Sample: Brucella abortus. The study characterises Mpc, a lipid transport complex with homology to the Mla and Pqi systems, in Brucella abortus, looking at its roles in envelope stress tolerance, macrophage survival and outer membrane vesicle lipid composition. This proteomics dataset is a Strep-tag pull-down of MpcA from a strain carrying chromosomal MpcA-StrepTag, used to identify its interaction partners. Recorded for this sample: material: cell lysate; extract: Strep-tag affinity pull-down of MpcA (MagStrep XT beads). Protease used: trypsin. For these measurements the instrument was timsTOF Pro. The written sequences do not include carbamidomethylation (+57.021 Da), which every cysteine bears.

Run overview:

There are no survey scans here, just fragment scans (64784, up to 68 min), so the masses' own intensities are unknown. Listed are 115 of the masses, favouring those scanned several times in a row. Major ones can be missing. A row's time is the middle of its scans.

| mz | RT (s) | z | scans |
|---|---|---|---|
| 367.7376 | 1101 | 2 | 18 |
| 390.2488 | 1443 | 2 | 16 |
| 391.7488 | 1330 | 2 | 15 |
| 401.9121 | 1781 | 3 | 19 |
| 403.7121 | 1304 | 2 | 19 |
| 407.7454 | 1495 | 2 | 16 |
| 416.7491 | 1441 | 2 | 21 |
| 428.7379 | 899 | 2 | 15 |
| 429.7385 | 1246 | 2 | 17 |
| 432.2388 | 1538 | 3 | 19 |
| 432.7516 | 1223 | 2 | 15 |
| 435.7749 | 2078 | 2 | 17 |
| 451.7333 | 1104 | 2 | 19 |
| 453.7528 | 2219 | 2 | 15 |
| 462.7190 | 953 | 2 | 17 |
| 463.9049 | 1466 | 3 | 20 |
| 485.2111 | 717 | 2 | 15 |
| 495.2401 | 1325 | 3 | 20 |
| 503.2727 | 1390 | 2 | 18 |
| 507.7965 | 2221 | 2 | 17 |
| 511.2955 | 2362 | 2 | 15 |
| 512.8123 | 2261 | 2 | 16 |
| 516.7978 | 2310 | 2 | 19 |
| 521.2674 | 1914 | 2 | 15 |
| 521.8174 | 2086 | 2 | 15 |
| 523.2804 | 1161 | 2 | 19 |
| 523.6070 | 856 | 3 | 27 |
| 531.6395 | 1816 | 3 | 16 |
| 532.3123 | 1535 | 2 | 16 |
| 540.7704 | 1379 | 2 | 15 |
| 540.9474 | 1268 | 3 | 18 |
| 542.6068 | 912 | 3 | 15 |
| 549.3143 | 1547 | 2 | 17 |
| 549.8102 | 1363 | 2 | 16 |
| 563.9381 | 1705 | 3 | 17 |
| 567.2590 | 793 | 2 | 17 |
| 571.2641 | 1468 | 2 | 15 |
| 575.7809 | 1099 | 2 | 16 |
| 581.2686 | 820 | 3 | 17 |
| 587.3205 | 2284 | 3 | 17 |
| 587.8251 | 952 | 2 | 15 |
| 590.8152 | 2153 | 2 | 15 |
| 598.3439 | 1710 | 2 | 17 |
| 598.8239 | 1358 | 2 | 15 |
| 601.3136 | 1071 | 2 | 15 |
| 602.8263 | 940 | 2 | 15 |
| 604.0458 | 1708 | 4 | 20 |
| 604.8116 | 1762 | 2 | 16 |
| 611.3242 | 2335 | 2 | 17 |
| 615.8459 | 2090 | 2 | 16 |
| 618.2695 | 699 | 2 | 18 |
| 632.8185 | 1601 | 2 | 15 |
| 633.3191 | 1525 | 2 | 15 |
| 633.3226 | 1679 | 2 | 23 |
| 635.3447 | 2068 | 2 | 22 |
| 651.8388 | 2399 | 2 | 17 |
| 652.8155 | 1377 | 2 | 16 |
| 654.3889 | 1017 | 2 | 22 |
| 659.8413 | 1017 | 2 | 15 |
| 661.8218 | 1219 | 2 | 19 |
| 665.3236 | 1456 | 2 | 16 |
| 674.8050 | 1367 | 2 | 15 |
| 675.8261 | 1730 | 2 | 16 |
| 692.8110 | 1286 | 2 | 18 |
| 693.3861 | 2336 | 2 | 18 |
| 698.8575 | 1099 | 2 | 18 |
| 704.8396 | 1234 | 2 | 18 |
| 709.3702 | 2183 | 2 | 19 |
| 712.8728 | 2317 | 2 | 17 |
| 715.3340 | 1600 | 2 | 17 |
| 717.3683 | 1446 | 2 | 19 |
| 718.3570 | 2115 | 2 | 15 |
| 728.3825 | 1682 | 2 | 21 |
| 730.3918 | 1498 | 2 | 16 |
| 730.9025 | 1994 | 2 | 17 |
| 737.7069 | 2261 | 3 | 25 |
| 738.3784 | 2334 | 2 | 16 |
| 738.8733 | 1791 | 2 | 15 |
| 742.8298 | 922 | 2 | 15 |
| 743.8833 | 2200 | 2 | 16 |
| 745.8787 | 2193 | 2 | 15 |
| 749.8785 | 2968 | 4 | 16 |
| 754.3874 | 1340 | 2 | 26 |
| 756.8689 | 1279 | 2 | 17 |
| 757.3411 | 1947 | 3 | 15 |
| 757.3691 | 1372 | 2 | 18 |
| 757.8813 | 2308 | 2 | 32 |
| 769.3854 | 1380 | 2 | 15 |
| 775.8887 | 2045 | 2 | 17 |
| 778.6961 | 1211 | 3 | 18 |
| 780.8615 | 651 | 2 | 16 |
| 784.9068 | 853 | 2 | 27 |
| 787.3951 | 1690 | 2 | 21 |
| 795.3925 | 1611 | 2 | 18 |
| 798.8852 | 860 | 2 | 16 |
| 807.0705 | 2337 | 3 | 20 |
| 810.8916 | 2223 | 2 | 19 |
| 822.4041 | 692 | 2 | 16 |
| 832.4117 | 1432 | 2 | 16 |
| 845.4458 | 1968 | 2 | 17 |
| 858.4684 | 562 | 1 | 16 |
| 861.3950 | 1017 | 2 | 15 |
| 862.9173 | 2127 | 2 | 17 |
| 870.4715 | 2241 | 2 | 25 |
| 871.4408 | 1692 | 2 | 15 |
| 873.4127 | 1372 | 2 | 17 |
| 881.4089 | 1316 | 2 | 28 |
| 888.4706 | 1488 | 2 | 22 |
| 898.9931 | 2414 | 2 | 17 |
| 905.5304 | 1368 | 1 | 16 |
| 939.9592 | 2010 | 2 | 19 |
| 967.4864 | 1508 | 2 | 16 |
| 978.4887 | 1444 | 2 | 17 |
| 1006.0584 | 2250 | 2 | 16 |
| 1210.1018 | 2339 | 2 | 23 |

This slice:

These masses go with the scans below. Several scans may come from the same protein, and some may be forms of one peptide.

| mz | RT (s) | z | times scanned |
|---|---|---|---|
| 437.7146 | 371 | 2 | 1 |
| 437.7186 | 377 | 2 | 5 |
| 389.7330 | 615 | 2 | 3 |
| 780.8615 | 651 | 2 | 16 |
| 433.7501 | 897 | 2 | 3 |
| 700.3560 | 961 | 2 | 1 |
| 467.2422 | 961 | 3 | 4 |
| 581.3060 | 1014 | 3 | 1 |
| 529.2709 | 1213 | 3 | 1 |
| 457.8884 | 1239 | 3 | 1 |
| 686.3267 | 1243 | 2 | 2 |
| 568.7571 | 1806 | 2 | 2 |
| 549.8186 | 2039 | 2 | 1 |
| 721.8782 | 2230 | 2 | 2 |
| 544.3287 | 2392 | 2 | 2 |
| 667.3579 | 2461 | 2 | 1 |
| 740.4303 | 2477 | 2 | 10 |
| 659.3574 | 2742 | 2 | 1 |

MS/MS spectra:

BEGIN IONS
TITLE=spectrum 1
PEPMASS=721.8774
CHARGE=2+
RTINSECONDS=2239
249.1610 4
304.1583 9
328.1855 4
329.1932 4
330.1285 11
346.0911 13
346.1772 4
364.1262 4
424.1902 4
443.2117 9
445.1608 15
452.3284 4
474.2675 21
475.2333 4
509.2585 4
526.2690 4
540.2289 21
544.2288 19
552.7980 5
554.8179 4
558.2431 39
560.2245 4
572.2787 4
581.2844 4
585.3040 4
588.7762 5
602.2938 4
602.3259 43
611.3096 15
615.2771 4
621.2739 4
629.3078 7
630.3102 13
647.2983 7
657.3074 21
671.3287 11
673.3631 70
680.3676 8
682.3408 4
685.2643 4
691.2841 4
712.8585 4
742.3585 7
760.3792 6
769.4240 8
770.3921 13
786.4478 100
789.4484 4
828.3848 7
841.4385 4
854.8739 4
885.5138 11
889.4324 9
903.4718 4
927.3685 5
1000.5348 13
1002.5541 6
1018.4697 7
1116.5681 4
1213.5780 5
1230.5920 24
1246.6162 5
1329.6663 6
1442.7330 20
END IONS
Assignments: 304.16 (y2), 474.27 (y4), 602.33 (y5), 673.36 (y6), 786.45 (y7), 885.51 (y8), 1000.53 (y9), 1230.59 (y11), 1329.67 (y12), 328.19 (b3), 443.21 (b4), 558.24 (b5), 657.31 (b6), 770.39 (b7), 841.44 (b8), 585.30 (y5-NH3), 769.42 (y7-NH3), 1213.58 (y11-NH3), 540.23 (b5-H2O), 330.13 (int(VDD))
Assignment: LVDDDVLAQAVER
Confidence: secure
Protein: tetrahydrofolate synthase (folC, Q57AF4)

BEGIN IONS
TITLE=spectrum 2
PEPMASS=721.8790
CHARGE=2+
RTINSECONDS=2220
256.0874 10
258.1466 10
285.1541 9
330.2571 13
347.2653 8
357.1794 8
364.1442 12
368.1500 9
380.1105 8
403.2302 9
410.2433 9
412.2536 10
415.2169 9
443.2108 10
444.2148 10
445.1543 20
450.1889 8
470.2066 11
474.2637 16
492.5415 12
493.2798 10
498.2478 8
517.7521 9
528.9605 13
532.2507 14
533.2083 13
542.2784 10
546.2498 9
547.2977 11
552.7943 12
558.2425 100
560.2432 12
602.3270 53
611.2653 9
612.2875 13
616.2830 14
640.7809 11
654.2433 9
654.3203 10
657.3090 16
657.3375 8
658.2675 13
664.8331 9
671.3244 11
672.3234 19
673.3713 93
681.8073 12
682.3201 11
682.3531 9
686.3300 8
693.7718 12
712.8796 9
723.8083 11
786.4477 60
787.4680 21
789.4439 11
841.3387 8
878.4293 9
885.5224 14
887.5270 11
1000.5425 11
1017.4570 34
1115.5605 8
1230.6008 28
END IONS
The same precursor as scan 1 and at about the same time. Shared peaks include scan 1's b6, y4, y5, y6, y7, y8, y9 and y11.
Assignments: 403.23 (y3), 474.26 (y4), 602.33 (y5), 673.37 (y6), 786.45 (y7), 885.52 (y8), 1000.54 (y9), 1115.56 (y10), 1230.60 (y11), 443.21 (b4), 558.24 (b5), 657.31 (b6), 415.22 (a4), 712.88 (precursor-H2O 2+), 412.25 (int(VLAQ)), 445.15 (int(VDDD))
Assignment: LVDDDVLAQAVER
Confidence: secure
Protein: tetrahydrofolate synthase (folC, Q57AF4)

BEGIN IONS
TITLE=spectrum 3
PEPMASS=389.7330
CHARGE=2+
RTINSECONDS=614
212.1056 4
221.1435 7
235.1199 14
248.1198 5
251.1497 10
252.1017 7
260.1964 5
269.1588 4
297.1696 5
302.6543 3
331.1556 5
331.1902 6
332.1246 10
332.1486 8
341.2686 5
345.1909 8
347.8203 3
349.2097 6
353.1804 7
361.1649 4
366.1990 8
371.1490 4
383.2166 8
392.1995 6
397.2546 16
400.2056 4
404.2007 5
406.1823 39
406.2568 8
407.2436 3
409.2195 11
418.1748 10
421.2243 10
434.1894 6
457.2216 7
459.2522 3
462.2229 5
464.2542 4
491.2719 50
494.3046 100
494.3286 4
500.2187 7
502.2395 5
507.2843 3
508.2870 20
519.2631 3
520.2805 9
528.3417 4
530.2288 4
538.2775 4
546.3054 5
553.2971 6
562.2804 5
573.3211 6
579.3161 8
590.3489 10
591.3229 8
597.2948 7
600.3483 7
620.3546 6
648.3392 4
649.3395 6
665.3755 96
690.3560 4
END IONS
Assignments: 260.20 (y2), 397.25 (y3), 494.30 (y4), 665.38 (y6), 519.26 (b5), 591.32 (y5-NH3), 648.34 (y6-NH3), 502.24 (b5-NH3), 491.27 (a5), 406.18 (int(GNPH))
Assignment: LGNPHLK
Confidence: probable
Protein: tetrahydrofolate synthase (folC, Q57AF4)

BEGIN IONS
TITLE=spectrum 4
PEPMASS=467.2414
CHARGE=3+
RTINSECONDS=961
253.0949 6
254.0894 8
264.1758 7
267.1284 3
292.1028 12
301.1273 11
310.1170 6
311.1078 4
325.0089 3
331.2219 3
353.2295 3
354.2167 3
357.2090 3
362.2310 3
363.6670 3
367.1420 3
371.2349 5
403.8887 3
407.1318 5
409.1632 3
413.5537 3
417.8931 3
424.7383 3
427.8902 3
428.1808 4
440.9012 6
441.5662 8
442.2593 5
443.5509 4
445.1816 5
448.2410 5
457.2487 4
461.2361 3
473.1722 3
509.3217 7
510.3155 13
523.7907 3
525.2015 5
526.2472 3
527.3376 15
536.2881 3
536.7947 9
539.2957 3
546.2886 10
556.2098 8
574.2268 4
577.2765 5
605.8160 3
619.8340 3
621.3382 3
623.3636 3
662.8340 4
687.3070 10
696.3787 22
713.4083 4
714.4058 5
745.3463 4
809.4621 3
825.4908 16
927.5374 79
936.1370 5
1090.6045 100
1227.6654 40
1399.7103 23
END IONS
Assignments: 331.22 (y2), 527.34 (y4), 264.18 (y4 2+), 713.41 (y6), 357.21 (y6 2+), 927.54 (y8), 1090.60 (y9), 1227.67 (y10), 310.12 (b3), 473.17 (b4), 574.23 (b5), 687.31 (b6), 510.32 (y4-NH3), 696.38 (y6-NH3), 809.46 (y7-NH3), 536.79 (y9-H2O 2+), 605.82 (y10-NH3 2+), 662.83 (y11-H2O 2+), 292.10 (b3-H2O), 556.21 (b5-H2O), 363.67 (b7-H2O 2+), 428.18 (b8-H2O 2+), 526.25 (b10-H2O 2+), 445.18 (a4), 461.24 (precursor-H2O 3+), 1399.71 (precursor), 253.09 (int(DH)), 353.23 (int(PVR))
Assignment: GDHYTLGEPVRR
Confidence: secure
Protein: Glutathione synthetase (gshB, Q57AD1)

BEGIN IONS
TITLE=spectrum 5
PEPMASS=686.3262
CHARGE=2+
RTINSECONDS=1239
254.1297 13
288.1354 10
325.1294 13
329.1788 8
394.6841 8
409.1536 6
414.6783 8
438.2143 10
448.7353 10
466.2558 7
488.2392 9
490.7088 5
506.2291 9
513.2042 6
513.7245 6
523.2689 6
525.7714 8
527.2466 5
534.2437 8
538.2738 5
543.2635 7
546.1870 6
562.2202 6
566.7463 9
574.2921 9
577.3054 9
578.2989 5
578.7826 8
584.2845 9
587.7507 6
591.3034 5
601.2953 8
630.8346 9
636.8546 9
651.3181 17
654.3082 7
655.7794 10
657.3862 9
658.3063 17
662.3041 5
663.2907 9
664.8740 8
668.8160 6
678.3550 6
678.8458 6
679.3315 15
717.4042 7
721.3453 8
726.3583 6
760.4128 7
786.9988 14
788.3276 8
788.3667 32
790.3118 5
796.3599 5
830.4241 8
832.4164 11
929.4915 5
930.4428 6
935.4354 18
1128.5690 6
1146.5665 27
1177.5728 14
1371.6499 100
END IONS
Assignments: 488.24 (y4), 651.32 (y5), 788.37 (y6), 394.68 (y6 2+), 935.44 (y7), 1177.57 (y9), 584.28 (b5), 721.35 (b6), 1371.65 (precursor)
Assignment: GHELFHYTPDR
Confidence: secure
Protein: Glutathione synthetase (gshB, Q57AD1)

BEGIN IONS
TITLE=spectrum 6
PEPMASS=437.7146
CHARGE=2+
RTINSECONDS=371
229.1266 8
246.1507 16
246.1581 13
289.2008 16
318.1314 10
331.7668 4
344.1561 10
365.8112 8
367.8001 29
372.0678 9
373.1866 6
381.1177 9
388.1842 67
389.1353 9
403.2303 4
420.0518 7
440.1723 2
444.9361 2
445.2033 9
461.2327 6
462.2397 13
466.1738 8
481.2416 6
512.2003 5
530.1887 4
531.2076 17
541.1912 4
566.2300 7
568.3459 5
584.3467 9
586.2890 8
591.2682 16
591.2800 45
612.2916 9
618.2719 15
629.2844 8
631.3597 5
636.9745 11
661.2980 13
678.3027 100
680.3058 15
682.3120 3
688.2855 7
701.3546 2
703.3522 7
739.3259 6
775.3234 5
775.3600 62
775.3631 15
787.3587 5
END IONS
Assignments: 246.16 (y2), 462.24 (y4), 591.27 (y5), 678.30 (y6), 775.36 (y7), 388.18 (y7 2+), 629.28 (b6), 229.13 (y2-NH3), 344.16 (y3-NH3), 445.20 (y4-NH3), 682.31 (b7-H2O), 318.13 (int(SET))
Assignment: VPSETDAR
Confidence: probable
Protein: Glutathione synthetase (gshB, Q57AD1)

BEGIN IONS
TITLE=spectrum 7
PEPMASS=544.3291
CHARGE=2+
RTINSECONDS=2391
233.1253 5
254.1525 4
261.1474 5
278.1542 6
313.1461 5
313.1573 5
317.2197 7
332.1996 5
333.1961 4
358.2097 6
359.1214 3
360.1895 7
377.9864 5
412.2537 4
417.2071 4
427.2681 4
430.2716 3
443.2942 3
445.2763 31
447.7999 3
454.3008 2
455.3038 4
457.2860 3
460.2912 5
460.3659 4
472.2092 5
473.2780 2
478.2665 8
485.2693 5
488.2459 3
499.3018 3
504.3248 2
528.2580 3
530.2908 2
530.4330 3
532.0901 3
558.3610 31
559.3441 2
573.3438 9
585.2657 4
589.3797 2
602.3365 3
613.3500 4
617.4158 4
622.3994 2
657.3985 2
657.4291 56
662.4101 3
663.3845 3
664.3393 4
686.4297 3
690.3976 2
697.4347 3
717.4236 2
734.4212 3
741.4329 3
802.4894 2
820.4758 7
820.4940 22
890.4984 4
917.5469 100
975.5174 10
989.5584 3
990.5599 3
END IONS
Assignments: 317.22 (y3), 445.28 (y5), 558.36 (y6), 657.43 (y7), 820.49 (y8), 917.55 (y9), 360.19 (int(VPY)), 473.28 (int(PYVL))
Assignment: AVPYVLGALGK
Confidence: secure
Protein: Phosphatidate cytidyltransferase (BruAb1_1156, Q57CY9)

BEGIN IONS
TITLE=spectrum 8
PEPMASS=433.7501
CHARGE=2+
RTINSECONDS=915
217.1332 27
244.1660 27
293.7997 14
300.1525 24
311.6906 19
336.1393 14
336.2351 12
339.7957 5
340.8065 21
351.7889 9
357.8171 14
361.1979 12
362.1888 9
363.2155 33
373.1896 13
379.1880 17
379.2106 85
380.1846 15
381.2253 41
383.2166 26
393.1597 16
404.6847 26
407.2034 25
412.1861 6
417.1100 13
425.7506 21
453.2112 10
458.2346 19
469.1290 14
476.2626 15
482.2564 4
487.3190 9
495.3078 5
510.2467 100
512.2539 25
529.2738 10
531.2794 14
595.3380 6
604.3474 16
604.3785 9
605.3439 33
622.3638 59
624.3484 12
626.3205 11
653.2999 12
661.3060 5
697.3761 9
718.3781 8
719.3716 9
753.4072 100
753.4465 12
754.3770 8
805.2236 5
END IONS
Assignments: 244.17 (y2), 381.23 (y3), 622.36 (y5), 311.69 (y5 2+), 753.41 (y6), 373.19 (b3), 363.22 (y3-H2O), 605.34 (y5-NH3), 217.13 (a2), 379.21 (int(QLH)), 476.26 (int(QLHP)), 510.25 (int(MQLH))
Assignment: LMQLHPK
Confidence: probable
Protein: tetrahydrofolate synthase (folC, Q57AF4)

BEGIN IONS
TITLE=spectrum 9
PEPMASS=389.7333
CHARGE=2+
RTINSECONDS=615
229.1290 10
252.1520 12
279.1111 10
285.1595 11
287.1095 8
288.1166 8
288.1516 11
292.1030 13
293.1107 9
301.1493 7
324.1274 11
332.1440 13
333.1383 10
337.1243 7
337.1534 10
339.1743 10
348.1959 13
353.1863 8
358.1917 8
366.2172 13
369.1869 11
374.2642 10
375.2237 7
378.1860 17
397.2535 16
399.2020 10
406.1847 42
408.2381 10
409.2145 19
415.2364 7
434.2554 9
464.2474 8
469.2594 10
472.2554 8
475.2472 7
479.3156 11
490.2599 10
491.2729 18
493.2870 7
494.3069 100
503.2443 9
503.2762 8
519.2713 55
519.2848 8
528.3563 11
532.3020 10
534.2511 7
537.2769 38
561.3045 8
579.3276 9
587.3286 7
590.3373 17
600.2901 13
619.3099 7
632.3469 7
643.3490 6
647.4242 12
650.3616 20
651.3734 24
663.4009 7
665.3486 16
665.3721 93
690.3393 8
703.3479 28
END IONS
Same precursor as scan 3 and at about the same time. Shared peaks include scan 3's b5, y3, y4 and y6.
Assignments: 397.25 (y3), 494.31 (y4), 665.37 (y6), 285.16 (b3), 519.27 (b5), 632.35 (b6), 491.27 (a5), 406.18 (int(GNPH))
Assignment: LGNPHLK
Confidence: probable
Protein: tetrahydrofolate synthase (folC, Q57AF4)

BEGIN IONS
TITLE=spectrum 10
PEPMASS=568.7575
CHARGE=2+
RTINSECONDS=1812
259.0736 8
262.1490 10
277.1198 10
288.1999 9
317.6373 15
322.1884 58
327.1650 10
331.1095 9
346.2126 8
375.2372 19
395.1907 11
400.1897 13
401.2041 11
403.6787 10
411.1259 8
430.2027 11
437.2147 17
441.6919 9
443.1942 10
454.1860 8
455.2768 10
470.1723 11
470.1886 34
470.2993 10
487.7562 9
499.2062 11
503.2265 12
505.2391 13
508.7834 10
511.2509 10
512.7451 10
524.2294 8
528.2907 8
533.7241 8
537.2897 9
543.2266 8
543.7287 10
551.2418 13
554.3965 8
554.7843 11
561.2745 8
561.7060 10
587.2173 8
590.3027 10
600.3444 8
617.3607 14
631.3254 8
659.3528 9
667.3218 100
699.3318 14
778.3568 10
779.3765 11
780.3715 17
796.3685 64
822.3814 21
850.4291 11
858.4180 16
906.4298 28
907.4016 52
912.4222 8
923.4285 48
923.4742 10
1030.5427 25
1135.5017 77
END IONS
Assignments: 322.19 (y2), 437.21 (y3), 667.32 (y5), 796.37 (y6), 470.19 (b4), 778.36 (y6-H2O), 907.40 (y7-NH3), 551.24 (b5-H2O)
Assignment: DPQEVMDFR
Confidence: secure
Protein: Glutathione synthetase (gshB, Q57AD1)

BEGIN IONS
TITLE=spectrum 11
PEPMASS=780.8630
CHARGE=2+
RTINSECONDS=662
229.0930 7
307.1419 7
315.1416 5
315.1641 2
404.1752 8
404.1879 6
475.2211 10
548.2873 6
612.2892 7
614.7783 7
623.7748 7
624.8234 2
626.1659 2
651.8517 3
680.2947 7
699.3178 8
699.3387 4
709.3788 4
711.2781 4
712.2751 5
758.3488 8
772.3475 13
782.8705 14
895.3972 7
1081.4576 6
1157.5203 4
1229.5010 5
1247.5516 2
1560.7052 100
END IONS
Assignments: nothing assigned
Assignment: not identified

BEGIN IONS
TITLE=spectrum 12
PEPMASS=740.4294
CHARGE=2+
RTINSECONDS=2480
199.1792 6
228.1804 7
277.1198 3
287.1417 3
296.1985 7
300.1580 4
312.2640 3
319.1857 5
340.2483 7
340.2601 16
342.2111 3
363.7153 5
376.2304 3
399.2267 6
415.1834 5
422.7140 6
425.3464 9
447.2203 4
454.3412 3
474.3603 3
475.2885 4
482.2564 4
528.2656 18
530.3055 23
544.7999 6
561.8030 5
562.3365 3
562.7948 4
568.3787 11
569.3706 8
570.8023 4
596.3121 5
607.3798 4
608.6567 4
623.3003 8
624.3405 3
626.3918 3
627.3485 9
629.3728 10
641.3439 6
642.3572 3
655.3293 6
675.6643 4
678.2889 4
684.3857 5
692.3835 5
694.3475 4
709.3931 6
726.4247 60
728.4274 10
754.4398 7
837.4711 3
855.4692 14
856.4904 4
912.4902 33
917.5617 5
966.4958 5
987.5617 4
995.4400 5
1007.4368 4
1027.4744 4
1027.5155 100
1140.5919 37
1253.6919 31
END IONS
Assignments: 530.31 (y5), 629.37 (y6), 726.42 (y7), 363.72 (y7 2+), 855.47 (y8), 912.49 (y9), 1027.52 (y10), 1140.59 (y11), 570.80 (y11 2+), 1253.69 (y12), 627.35 (y12 2+), 340.26 (b3), 568.38 (b5), 754.44 (b7), 709.39 (y7-NH3), 837.47 (y8-H2O), 561.80 (y11-H2O 2+), 607.38 (b6-H2O), 199.18 (a2), 312.26 (a3), 399.23 (int(LIDG)), 415.18 (int(IDGE))
Assignment: IILIDGEPVGALNR
Confidence: secure
Protein: Glutathione synthetase (gshB, Q57AD1)

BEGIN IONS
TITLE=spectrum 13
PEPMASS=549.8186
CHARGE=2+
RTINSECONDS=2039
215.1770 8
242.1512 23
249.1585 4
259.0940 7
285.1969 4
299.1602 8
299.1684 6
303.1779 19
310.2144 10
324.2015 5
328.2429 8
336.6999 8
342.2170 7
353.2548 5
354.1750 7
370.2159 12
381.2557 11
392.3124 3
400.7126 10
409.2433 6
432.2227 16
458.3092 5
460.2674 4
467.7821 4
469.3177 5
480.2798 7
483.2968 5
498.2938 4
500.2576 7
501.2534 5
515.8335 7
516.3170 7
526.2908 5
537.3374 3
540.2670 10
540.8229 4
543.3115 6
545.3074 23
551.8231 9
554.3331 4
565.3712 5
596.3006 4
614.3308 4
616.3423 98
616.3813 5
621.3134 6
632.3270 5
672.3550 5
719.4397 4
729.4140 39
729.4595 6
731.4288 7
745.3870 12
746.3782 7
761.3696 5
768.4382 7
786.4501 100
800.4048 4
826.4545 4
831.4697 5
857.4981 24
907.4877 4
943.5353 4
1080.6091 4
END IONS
Assignments: 303.18 (y3), 432.22 (y4), 545.31 (y5), 616.34 (y6), 786.45 (y8), 857.50 (y9), 242.15 (b3), 370.22 (b5), 483.30 (b6), 554.33 (b7), 768.44 (y8-H2O), 342.22 (a5), 540.82 (precursor-H2O 2+)
Assignment: AGLAGIAIEAGR
Confidence: secure
Protein: Phosphatidate cytidyltransferase (BruAb1_1156, Q57CY9)

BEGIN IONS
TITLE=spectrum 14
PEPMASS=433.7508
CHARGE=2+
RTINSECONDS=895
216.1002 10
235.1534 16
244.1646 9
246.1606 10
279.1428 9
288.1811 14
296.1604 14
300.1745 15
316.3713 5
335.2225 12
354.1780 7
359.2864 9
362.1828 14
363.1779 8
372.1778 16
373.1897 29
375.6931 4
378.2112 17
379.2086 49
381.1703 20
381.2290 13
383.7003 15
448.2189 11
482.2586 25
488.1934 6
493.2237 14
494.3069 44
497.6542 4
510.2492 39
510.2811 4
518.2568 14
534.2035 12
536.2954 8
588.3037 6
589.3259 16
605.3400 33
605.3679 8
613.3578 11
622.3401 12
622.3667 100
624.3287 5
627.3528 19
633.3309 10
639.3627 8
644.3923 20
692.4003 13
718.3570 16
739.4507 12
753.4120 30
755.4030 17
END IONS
The same precursor as scan 8 and at about the same time. Recurring here: that scan's b3, y2, y3, y5 and y6.
Assignments: 244.16 (y2), 381.23 (y3), 494.31 (y4), 622.37 (y5), 753.41 (y6), 373.19 (b3), 605.34 (y5-NH3), 379.21 (int(QLH)), 510.25 (int(MQLH))
Assignment: LMQLHPK
Confidence: secure
Protein: tetrahydrofolate synthase (folC, Q57AF4)

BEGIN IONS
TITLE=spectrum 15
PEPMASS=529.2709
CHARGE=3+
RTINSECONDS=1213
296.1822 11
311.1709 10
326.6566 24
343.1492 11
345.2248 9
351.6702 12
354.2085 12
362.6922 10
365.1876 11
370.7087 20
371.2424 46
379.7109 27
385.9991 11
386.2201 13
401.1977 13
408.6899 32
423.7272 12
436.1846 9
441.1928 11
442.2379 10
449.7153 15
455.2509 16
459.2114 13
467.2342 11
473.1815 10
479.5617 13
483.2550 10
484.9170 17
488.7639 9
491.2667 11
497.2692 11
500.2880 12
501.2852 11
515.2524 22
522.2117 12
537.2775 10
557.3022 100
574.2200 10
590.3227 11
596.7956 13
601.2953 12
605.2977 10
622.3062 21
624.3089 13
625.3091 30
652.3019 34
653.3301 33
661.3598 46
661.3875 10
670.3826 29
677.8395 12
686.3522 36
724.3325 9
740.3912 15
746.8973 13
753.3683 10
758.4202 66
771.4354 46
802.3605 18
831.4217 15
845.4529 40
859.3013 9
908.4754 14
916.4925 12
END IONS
Assignments: 371.24 (y3), 500.29 (y4), 557.30 (y5), 670.38 (y6), 771.44 (y7), 386.22 (y7 2+), 622.31 (y11 2+), 686.35 (y12 2+), 515.25 (b5), 652.30 (b6), 326.66 (b6 2+), 354.21 (y3-NH3), 483.26 (y4-NH3), 916.49 (y8-H2O), 677.84 (y12-NH3 2+), 624.31 (a6)
Assignment: DVKGDHYTLGEPVR
Confidence: secure
Protein: Glutathione synthetase (gshB, Q57AD1)

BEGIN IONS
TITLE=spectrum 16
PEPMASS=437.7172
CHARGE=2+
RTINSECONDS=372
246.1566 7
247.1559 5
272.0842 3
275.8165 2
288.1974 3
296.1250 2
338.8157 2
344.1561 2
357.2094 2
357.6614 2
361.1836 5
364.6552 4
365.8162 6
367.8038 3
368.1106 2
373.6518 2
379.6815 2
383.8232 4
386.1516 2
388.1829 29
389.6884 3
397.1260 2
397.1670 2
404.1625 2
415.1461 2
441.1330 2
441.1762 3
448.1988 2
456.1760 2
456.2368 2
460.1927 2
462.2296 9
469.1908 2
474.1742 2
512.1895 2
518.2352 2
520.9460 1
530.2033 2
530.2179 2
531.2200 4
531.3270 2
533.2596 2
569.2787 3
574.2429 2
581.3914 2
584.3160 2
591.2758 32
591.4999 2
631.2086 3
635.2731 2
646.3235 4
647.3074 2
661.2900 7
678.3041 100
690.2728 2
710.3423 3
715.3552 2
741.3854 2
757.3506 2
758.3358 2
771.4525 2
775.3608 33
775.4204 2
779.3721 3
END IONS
The same precursor as scan 6 and at about the same time. The peaks in common include that scan's y2, y4, y5, y6, y7 and y7 2+.
Assignments: 246.16 (y2), 361.18 (y3), 462.23 (y4), 591.28 (y5), 678.30 (y6), 775.36 (y7), 388.18 (y7 2+), 344.16 (y3-NH3), 574.24 (y5-NH3), 757.35 (y7-H2O), 758.34 (y7-NH3)
Assignment: VPSETDAR
Confidence: secure
Protein: Glutathione synthetase (gshB, Q57AD1)

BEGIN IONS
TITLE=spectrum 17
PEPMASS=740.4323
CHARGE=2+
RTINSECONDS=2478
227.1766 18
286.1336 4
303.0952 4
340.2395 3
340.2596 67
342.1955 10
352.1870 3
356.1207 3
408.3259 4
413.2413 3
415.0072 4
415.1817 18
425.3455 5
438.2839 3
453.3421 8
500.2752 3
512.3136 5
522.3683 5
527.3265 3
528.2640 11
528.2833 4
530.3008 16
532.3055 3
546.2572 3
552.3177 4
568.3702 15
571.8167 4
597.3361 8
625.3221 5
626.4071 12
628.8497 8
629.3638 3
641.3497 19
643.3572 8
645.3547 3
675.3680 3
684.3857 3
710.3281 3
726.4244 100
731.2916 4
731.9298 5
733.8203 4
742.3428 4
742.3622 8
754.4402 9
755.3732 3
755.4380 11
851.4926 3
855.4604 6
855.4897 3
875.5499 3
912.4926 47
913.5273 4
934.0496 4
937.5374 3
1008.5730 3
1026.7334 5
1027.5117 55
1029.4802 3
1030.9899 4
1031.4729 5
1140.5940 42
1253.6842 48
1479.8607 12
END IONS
Same precursor as scan 12 and at about the same time. Shared peaks include that scan's y5, y6, y7, y8, y9, y10, y11 and y12.
Assignments: 530.30 (y5), 629.36 (y6), 726.42 (y7), 855.46 (y8), 912.49 (y9), 1027.51 (y10), 1140.59 (y11), 1253.68 (y12), 227.18 (b2), 340.26 (b3), 453.34 (b4), 568.37 (b5), 754.44 (b7), 851.49 (b8), 675.37 (y13-NH3 2+), 425.35 (a4), 731.93 (precursor-NH3 2+), 1479.86 (precursor), 415.18 (int(IDGE))
Assignment: IILIDGEPVGALNR
Confidence: secure
Protein: Glutathione synthetase (gshB, Q57AD1)

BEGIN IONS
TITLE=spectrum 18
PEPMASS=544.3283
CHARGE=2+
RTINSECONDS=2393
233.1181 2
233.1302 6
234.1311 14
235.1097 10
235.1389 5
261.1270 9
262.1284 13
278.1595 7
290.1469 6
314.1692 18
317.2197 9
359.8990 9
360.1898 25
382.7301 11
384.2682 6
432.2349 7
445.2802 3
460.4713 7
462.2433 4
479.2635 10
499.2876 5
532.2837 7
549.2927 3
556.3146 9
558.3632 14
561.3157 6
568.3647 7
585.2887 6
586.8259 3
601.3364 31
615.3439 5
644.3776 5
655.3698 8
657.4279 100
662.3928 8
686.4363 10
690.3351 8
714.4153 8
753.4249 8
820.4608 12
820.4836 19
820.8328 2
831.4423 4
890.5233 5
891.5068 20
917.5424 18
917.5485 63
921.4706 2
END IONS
The same precursor as scan 7 and at about the same time. Shared peaks include that scan's y3, y5, y6, y7, y8 and y9.
Assignments: 317.22 (y3), 445.28 (y5), 558.36 (y6), 657.43 (y7), 820.48 (y8), 917.55 (y9), 753.42 (b8-H2O), 601.34 (int(PYVLGA))
Assignment: AVPYVLGALGK
Confidence: secure
Protein: Phosphatidate cytidyltransferase (BruAb1_1156, Q57CY9)

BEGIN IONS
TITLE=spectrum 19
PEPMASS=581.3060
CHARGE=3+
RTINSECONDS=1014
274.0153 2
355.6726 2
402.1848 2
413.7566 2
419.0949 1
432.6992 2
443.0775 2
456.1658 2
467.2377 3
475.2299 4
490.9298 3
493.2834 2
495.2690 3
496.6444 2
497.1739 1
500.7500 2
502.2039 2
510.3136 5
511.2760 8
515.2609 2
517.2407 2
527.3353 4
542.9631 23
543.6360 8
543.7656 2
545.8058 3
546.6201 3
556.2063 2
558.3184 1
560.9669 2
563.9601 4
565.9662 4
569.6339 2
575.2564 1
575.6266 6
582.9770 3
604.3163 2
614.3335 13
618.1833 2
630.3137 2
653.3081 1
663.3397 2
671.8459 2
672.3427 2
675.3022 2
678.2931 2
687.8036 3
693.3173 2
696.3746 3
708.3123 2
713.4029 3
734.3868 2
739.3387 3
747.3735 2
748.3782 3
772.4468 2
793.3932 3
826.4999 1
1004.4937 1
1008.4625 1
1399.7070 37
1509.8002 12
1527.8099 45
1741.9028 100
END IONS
Against scan 15, this peptide measures about 156.11 Da heavier. Shifted by that mass: that scan's y3 to 527.34 (y4 here), y5 to 713.40 (y6 here), y6 to 826.50 (y7 here).
Assignments: 527.34 (y4), 713.40 (y6), 826.50 (y7), 413.76 (y7 2+), 545.81 (y9 2+), 614.33 (y10 2+), 671.85 (y11 2+), 1399.71 (y12), 1527.81 (y13), 542.96 (y14 3+), 515.26 (b9 2+), 543.77 (b10 2+), 510.31 (y4-NH3), 696.37 (y6-NH3), 663.34 (y11-NH3 2+), 1509.80 (y13-H2O), 575.63 (precursor-NH3 3+), 1741.90 (precursor), 672.34 (y11 2+ 13C)
Assignment: DVKGDHYTLGEPVRR
Confidence: secure
Protein: Glutathione synthetase (gshB, Q57AD1)

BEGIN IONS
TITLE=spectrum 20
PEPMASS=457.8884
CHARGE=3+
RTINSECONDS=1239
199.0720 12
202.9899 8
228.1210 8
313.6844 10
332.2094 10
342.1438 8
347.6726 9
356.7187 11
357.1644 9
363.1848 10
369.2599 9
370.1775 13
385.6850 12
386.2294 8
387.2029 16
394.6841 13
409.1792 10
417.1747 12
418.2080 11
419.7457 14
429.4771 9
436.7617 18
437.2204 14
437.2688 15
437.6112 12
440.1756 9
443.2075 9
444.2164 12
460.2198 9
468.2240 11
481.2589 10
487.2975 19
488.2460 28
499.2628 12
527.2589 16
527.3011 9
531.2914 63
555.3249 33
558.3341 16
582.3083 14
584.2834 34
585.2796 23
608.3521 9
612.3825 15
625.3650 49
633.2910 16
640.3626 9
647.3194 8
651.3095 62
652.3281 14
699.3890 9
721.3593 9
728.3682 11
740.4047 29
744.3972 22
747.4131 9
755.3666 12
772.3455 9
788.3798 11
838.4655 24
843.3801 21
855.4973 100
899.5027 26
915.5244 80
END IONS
The same neutral mass as scan 5, in a different charge state and at about the same time. Recurring here: scan 5's b5, y4, y5, y6 and y6 2+.
Assignments: 387.20 (y3), 488.25 (y4), 651.31 (y5), 788.38 (y6), 394.68 (y6 2+), 468.22 (y7 2+), 437.22 (b4), 584.28 (b5), 370.18 (y3-NH3), 633.29 (y5-H2O), 385.69 (y6-H2O 2+)
Assignment: GHELFHYTPDR
Confidence: secure
Protein: Glutathione synthetase (gshB, Q57AD1)
Probably mixed in: RLVEGANVINER (3+), giving 369.26 (b3), 418.21 (y3), 531.29 (y4), 555.32 (b5), 740.40 (b7), 744.40 (y6)

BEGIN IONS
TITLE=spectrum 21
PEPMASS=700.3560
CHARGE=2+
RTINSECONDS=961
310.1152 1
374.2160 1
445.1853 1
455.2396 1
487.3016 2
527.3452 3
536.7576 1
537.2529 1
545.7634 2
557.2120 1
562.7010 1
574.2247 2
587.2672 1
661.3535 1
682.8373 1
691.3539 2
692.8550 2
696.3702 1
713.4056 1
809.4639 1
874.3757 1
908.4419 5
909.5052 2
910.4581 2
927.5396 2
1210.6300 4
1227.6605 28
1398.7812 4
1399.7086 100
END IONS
Same neutral mass as scan 4, in a different charge state and at about the same time. Shared peaks include scan 4's b3, b5, y4, y6, y8 and y10.
Assignments: 527.35 (y4), 713.41 (y6), 927.54 (y8), 1227.66 (y10), 310.12 (b3), 574.22 (b5), 809.46 (y7-NH3), 1210.63 (y10-NH3), 691.35 (precursor-H2O 2+), 1399.71 (precursor)
Assignment: GDHYTLGEPVRR
Confidence: secure
Protein: Glutathione synthetase (gshB, Q57AD1)

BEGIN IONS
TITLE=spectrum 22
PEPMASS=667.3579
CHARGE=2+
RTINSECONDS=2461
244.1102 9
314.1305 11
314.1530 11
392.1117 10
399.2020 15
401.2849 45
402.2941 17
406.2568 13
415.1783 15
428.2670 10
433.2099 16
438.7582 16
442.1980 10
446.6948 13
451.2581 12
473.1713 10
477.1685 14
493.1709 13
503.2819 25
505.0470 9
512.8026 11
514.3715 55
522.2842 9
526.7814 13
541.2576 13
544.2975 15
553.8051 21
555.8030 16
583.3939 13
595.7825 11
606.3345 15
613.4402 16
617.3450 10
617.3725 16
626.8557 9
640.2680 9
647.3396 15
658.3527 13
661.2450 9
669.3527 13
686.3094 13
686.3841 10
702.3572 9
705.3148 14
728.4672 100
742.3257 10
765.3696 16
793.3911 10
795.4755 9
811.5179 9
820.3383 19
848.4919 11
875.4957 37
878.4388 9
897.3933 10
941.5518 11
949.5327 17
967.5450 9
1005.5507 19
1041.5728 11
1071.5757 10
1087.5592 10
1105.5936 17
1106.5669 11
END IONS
Assignments: 401.28 (y3), 514.37 (y4), 613.44 (y5), 728.47 (y6), 875.50 (y7), 1105.59 (y9), 820.34 (b7), 544.30 (y9-H2O 2+), 658.35 (precursor-H2O 2+), 392.11 (int(EM[Oxidation]D))
Assignment: DLTEM[Oxidation]DVILLR
Confidence: secure
Protein: Glutathione synthetase (gshB, Q57AD1)

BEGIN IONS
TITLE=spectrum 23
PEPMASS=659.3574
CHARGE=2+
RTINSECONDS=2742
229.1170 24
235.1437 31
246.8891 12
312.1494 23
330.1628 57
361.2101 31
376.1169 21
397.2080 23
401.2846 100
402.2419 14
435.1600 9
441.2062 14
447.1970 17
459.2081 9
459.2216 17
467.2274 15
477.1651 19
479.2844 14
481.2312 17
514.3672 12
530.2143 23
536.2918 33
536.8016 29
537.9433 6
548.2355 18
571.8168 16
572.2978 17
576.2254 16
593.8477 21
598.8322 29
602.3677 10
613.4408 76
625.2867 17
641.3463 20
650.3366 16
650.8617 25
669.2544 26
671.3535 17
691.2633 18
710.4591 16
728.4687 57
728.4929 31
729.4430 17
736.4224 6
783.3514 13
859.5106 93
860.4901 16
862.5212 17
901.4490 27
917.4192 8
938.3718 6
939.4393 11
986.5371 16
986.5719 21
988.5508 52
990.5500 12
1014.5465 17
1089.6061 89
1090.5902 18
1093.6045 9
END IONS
Against scan 22, the neutral mass is about 16.00 Da lighter. The peaks in common include that scan's y3, y4, y5 and y6. Shifted by that mass: that scan's y7 to 859.51, y9 to 1089.61.
Assignments: 401.28 (y3), 514.37 (y4), 613.44 (y5), 728.47 (y6), 859.51 (y7), 988.55 (y8), 1089.61 (y9), 229.12 (b2), 330.16 (b3), 459.21 (b4), 917.42 (b8), 710.46 (y6-H2O), 536.29 (y9-H2O 2+), 312.15 (b3-H2O), 441.21 (b4-H2O), 376.12 (int(EMD)), 477.17 (int(TEMD))
Assignment: DLTEMDVILLR
Confidence: secure
Protein: Glutathione synthetase (gshB, Q57AD1)

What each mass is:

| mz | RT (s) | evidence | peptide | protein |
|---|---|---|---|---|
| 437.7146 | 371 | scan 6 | VPSETDAR | gshB |
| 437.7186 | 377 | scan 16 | VPSETDAR | gshB |
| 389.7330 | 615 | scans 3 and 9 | LGNPHLK | folC |
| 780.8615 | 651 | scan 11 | unlabelled | - |
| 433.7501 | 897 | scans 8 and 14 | LMQLHPK | folC |
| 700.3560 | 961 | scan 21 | GDHYTLGEPVRR | gshB |
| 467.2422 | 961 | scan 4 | GDHYTLGEPVRR | gshB |
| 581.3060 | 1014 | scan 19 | DVKGDHYTLGEPVRR | gshB |
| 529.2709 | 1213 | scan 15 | DVKGDHYTLGEPVR | gshB |
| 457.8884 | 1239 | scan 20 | GHELFHYTPDR | gshB |
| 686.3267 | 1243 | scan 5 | GHELFHYTPDR | gshB |
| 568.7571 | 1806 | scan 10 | DPQEVMDFR | gshB |
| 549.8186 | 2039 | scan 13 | AGLAGIAIEAGR | Phosphatidate cytidyltransferase (Q57CY9) |
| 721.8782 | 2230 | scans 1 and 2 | LVDDDVLAQAVER | folC |
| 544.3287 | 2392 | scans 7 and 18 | AVPYVLGALGK | Phosphatidate cytidyltransferase (Q57CY9) |
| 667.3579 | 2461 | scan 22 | DLTEM[Oxidation]DVILLR | gshB |
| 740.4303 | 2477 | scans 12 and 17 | IILIDGEPVGALNR | gshB |
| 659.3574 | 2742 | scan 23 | DLTEMDVILLR | gshB |

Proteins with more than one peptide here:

- Scans 1, 2, 3, 8, 9 and 14: 3 peptides of tetrahydrofolate synthase (folC, Q57AF4). These scans cover residues 12-18, 34-40 and 96-108 of its 442 residues.
- Scans 4, 5, 6, 10, 12, 15, 16, 17, 19, 20, 21, 22 and 23: 8 peptides of Glutathione synthetase (gshB, Q57AD1). These scans cover residues 33-43, 62-87, 143-151 and 211-232 of its 312 residues.
- Scans 7, 13 and 18: 2 peptides of Phosphatidate cytidyltransferase (BruAb1_1156, Q57CY9). These scans cover residues 110-120 and 257-268 of its 300 residues.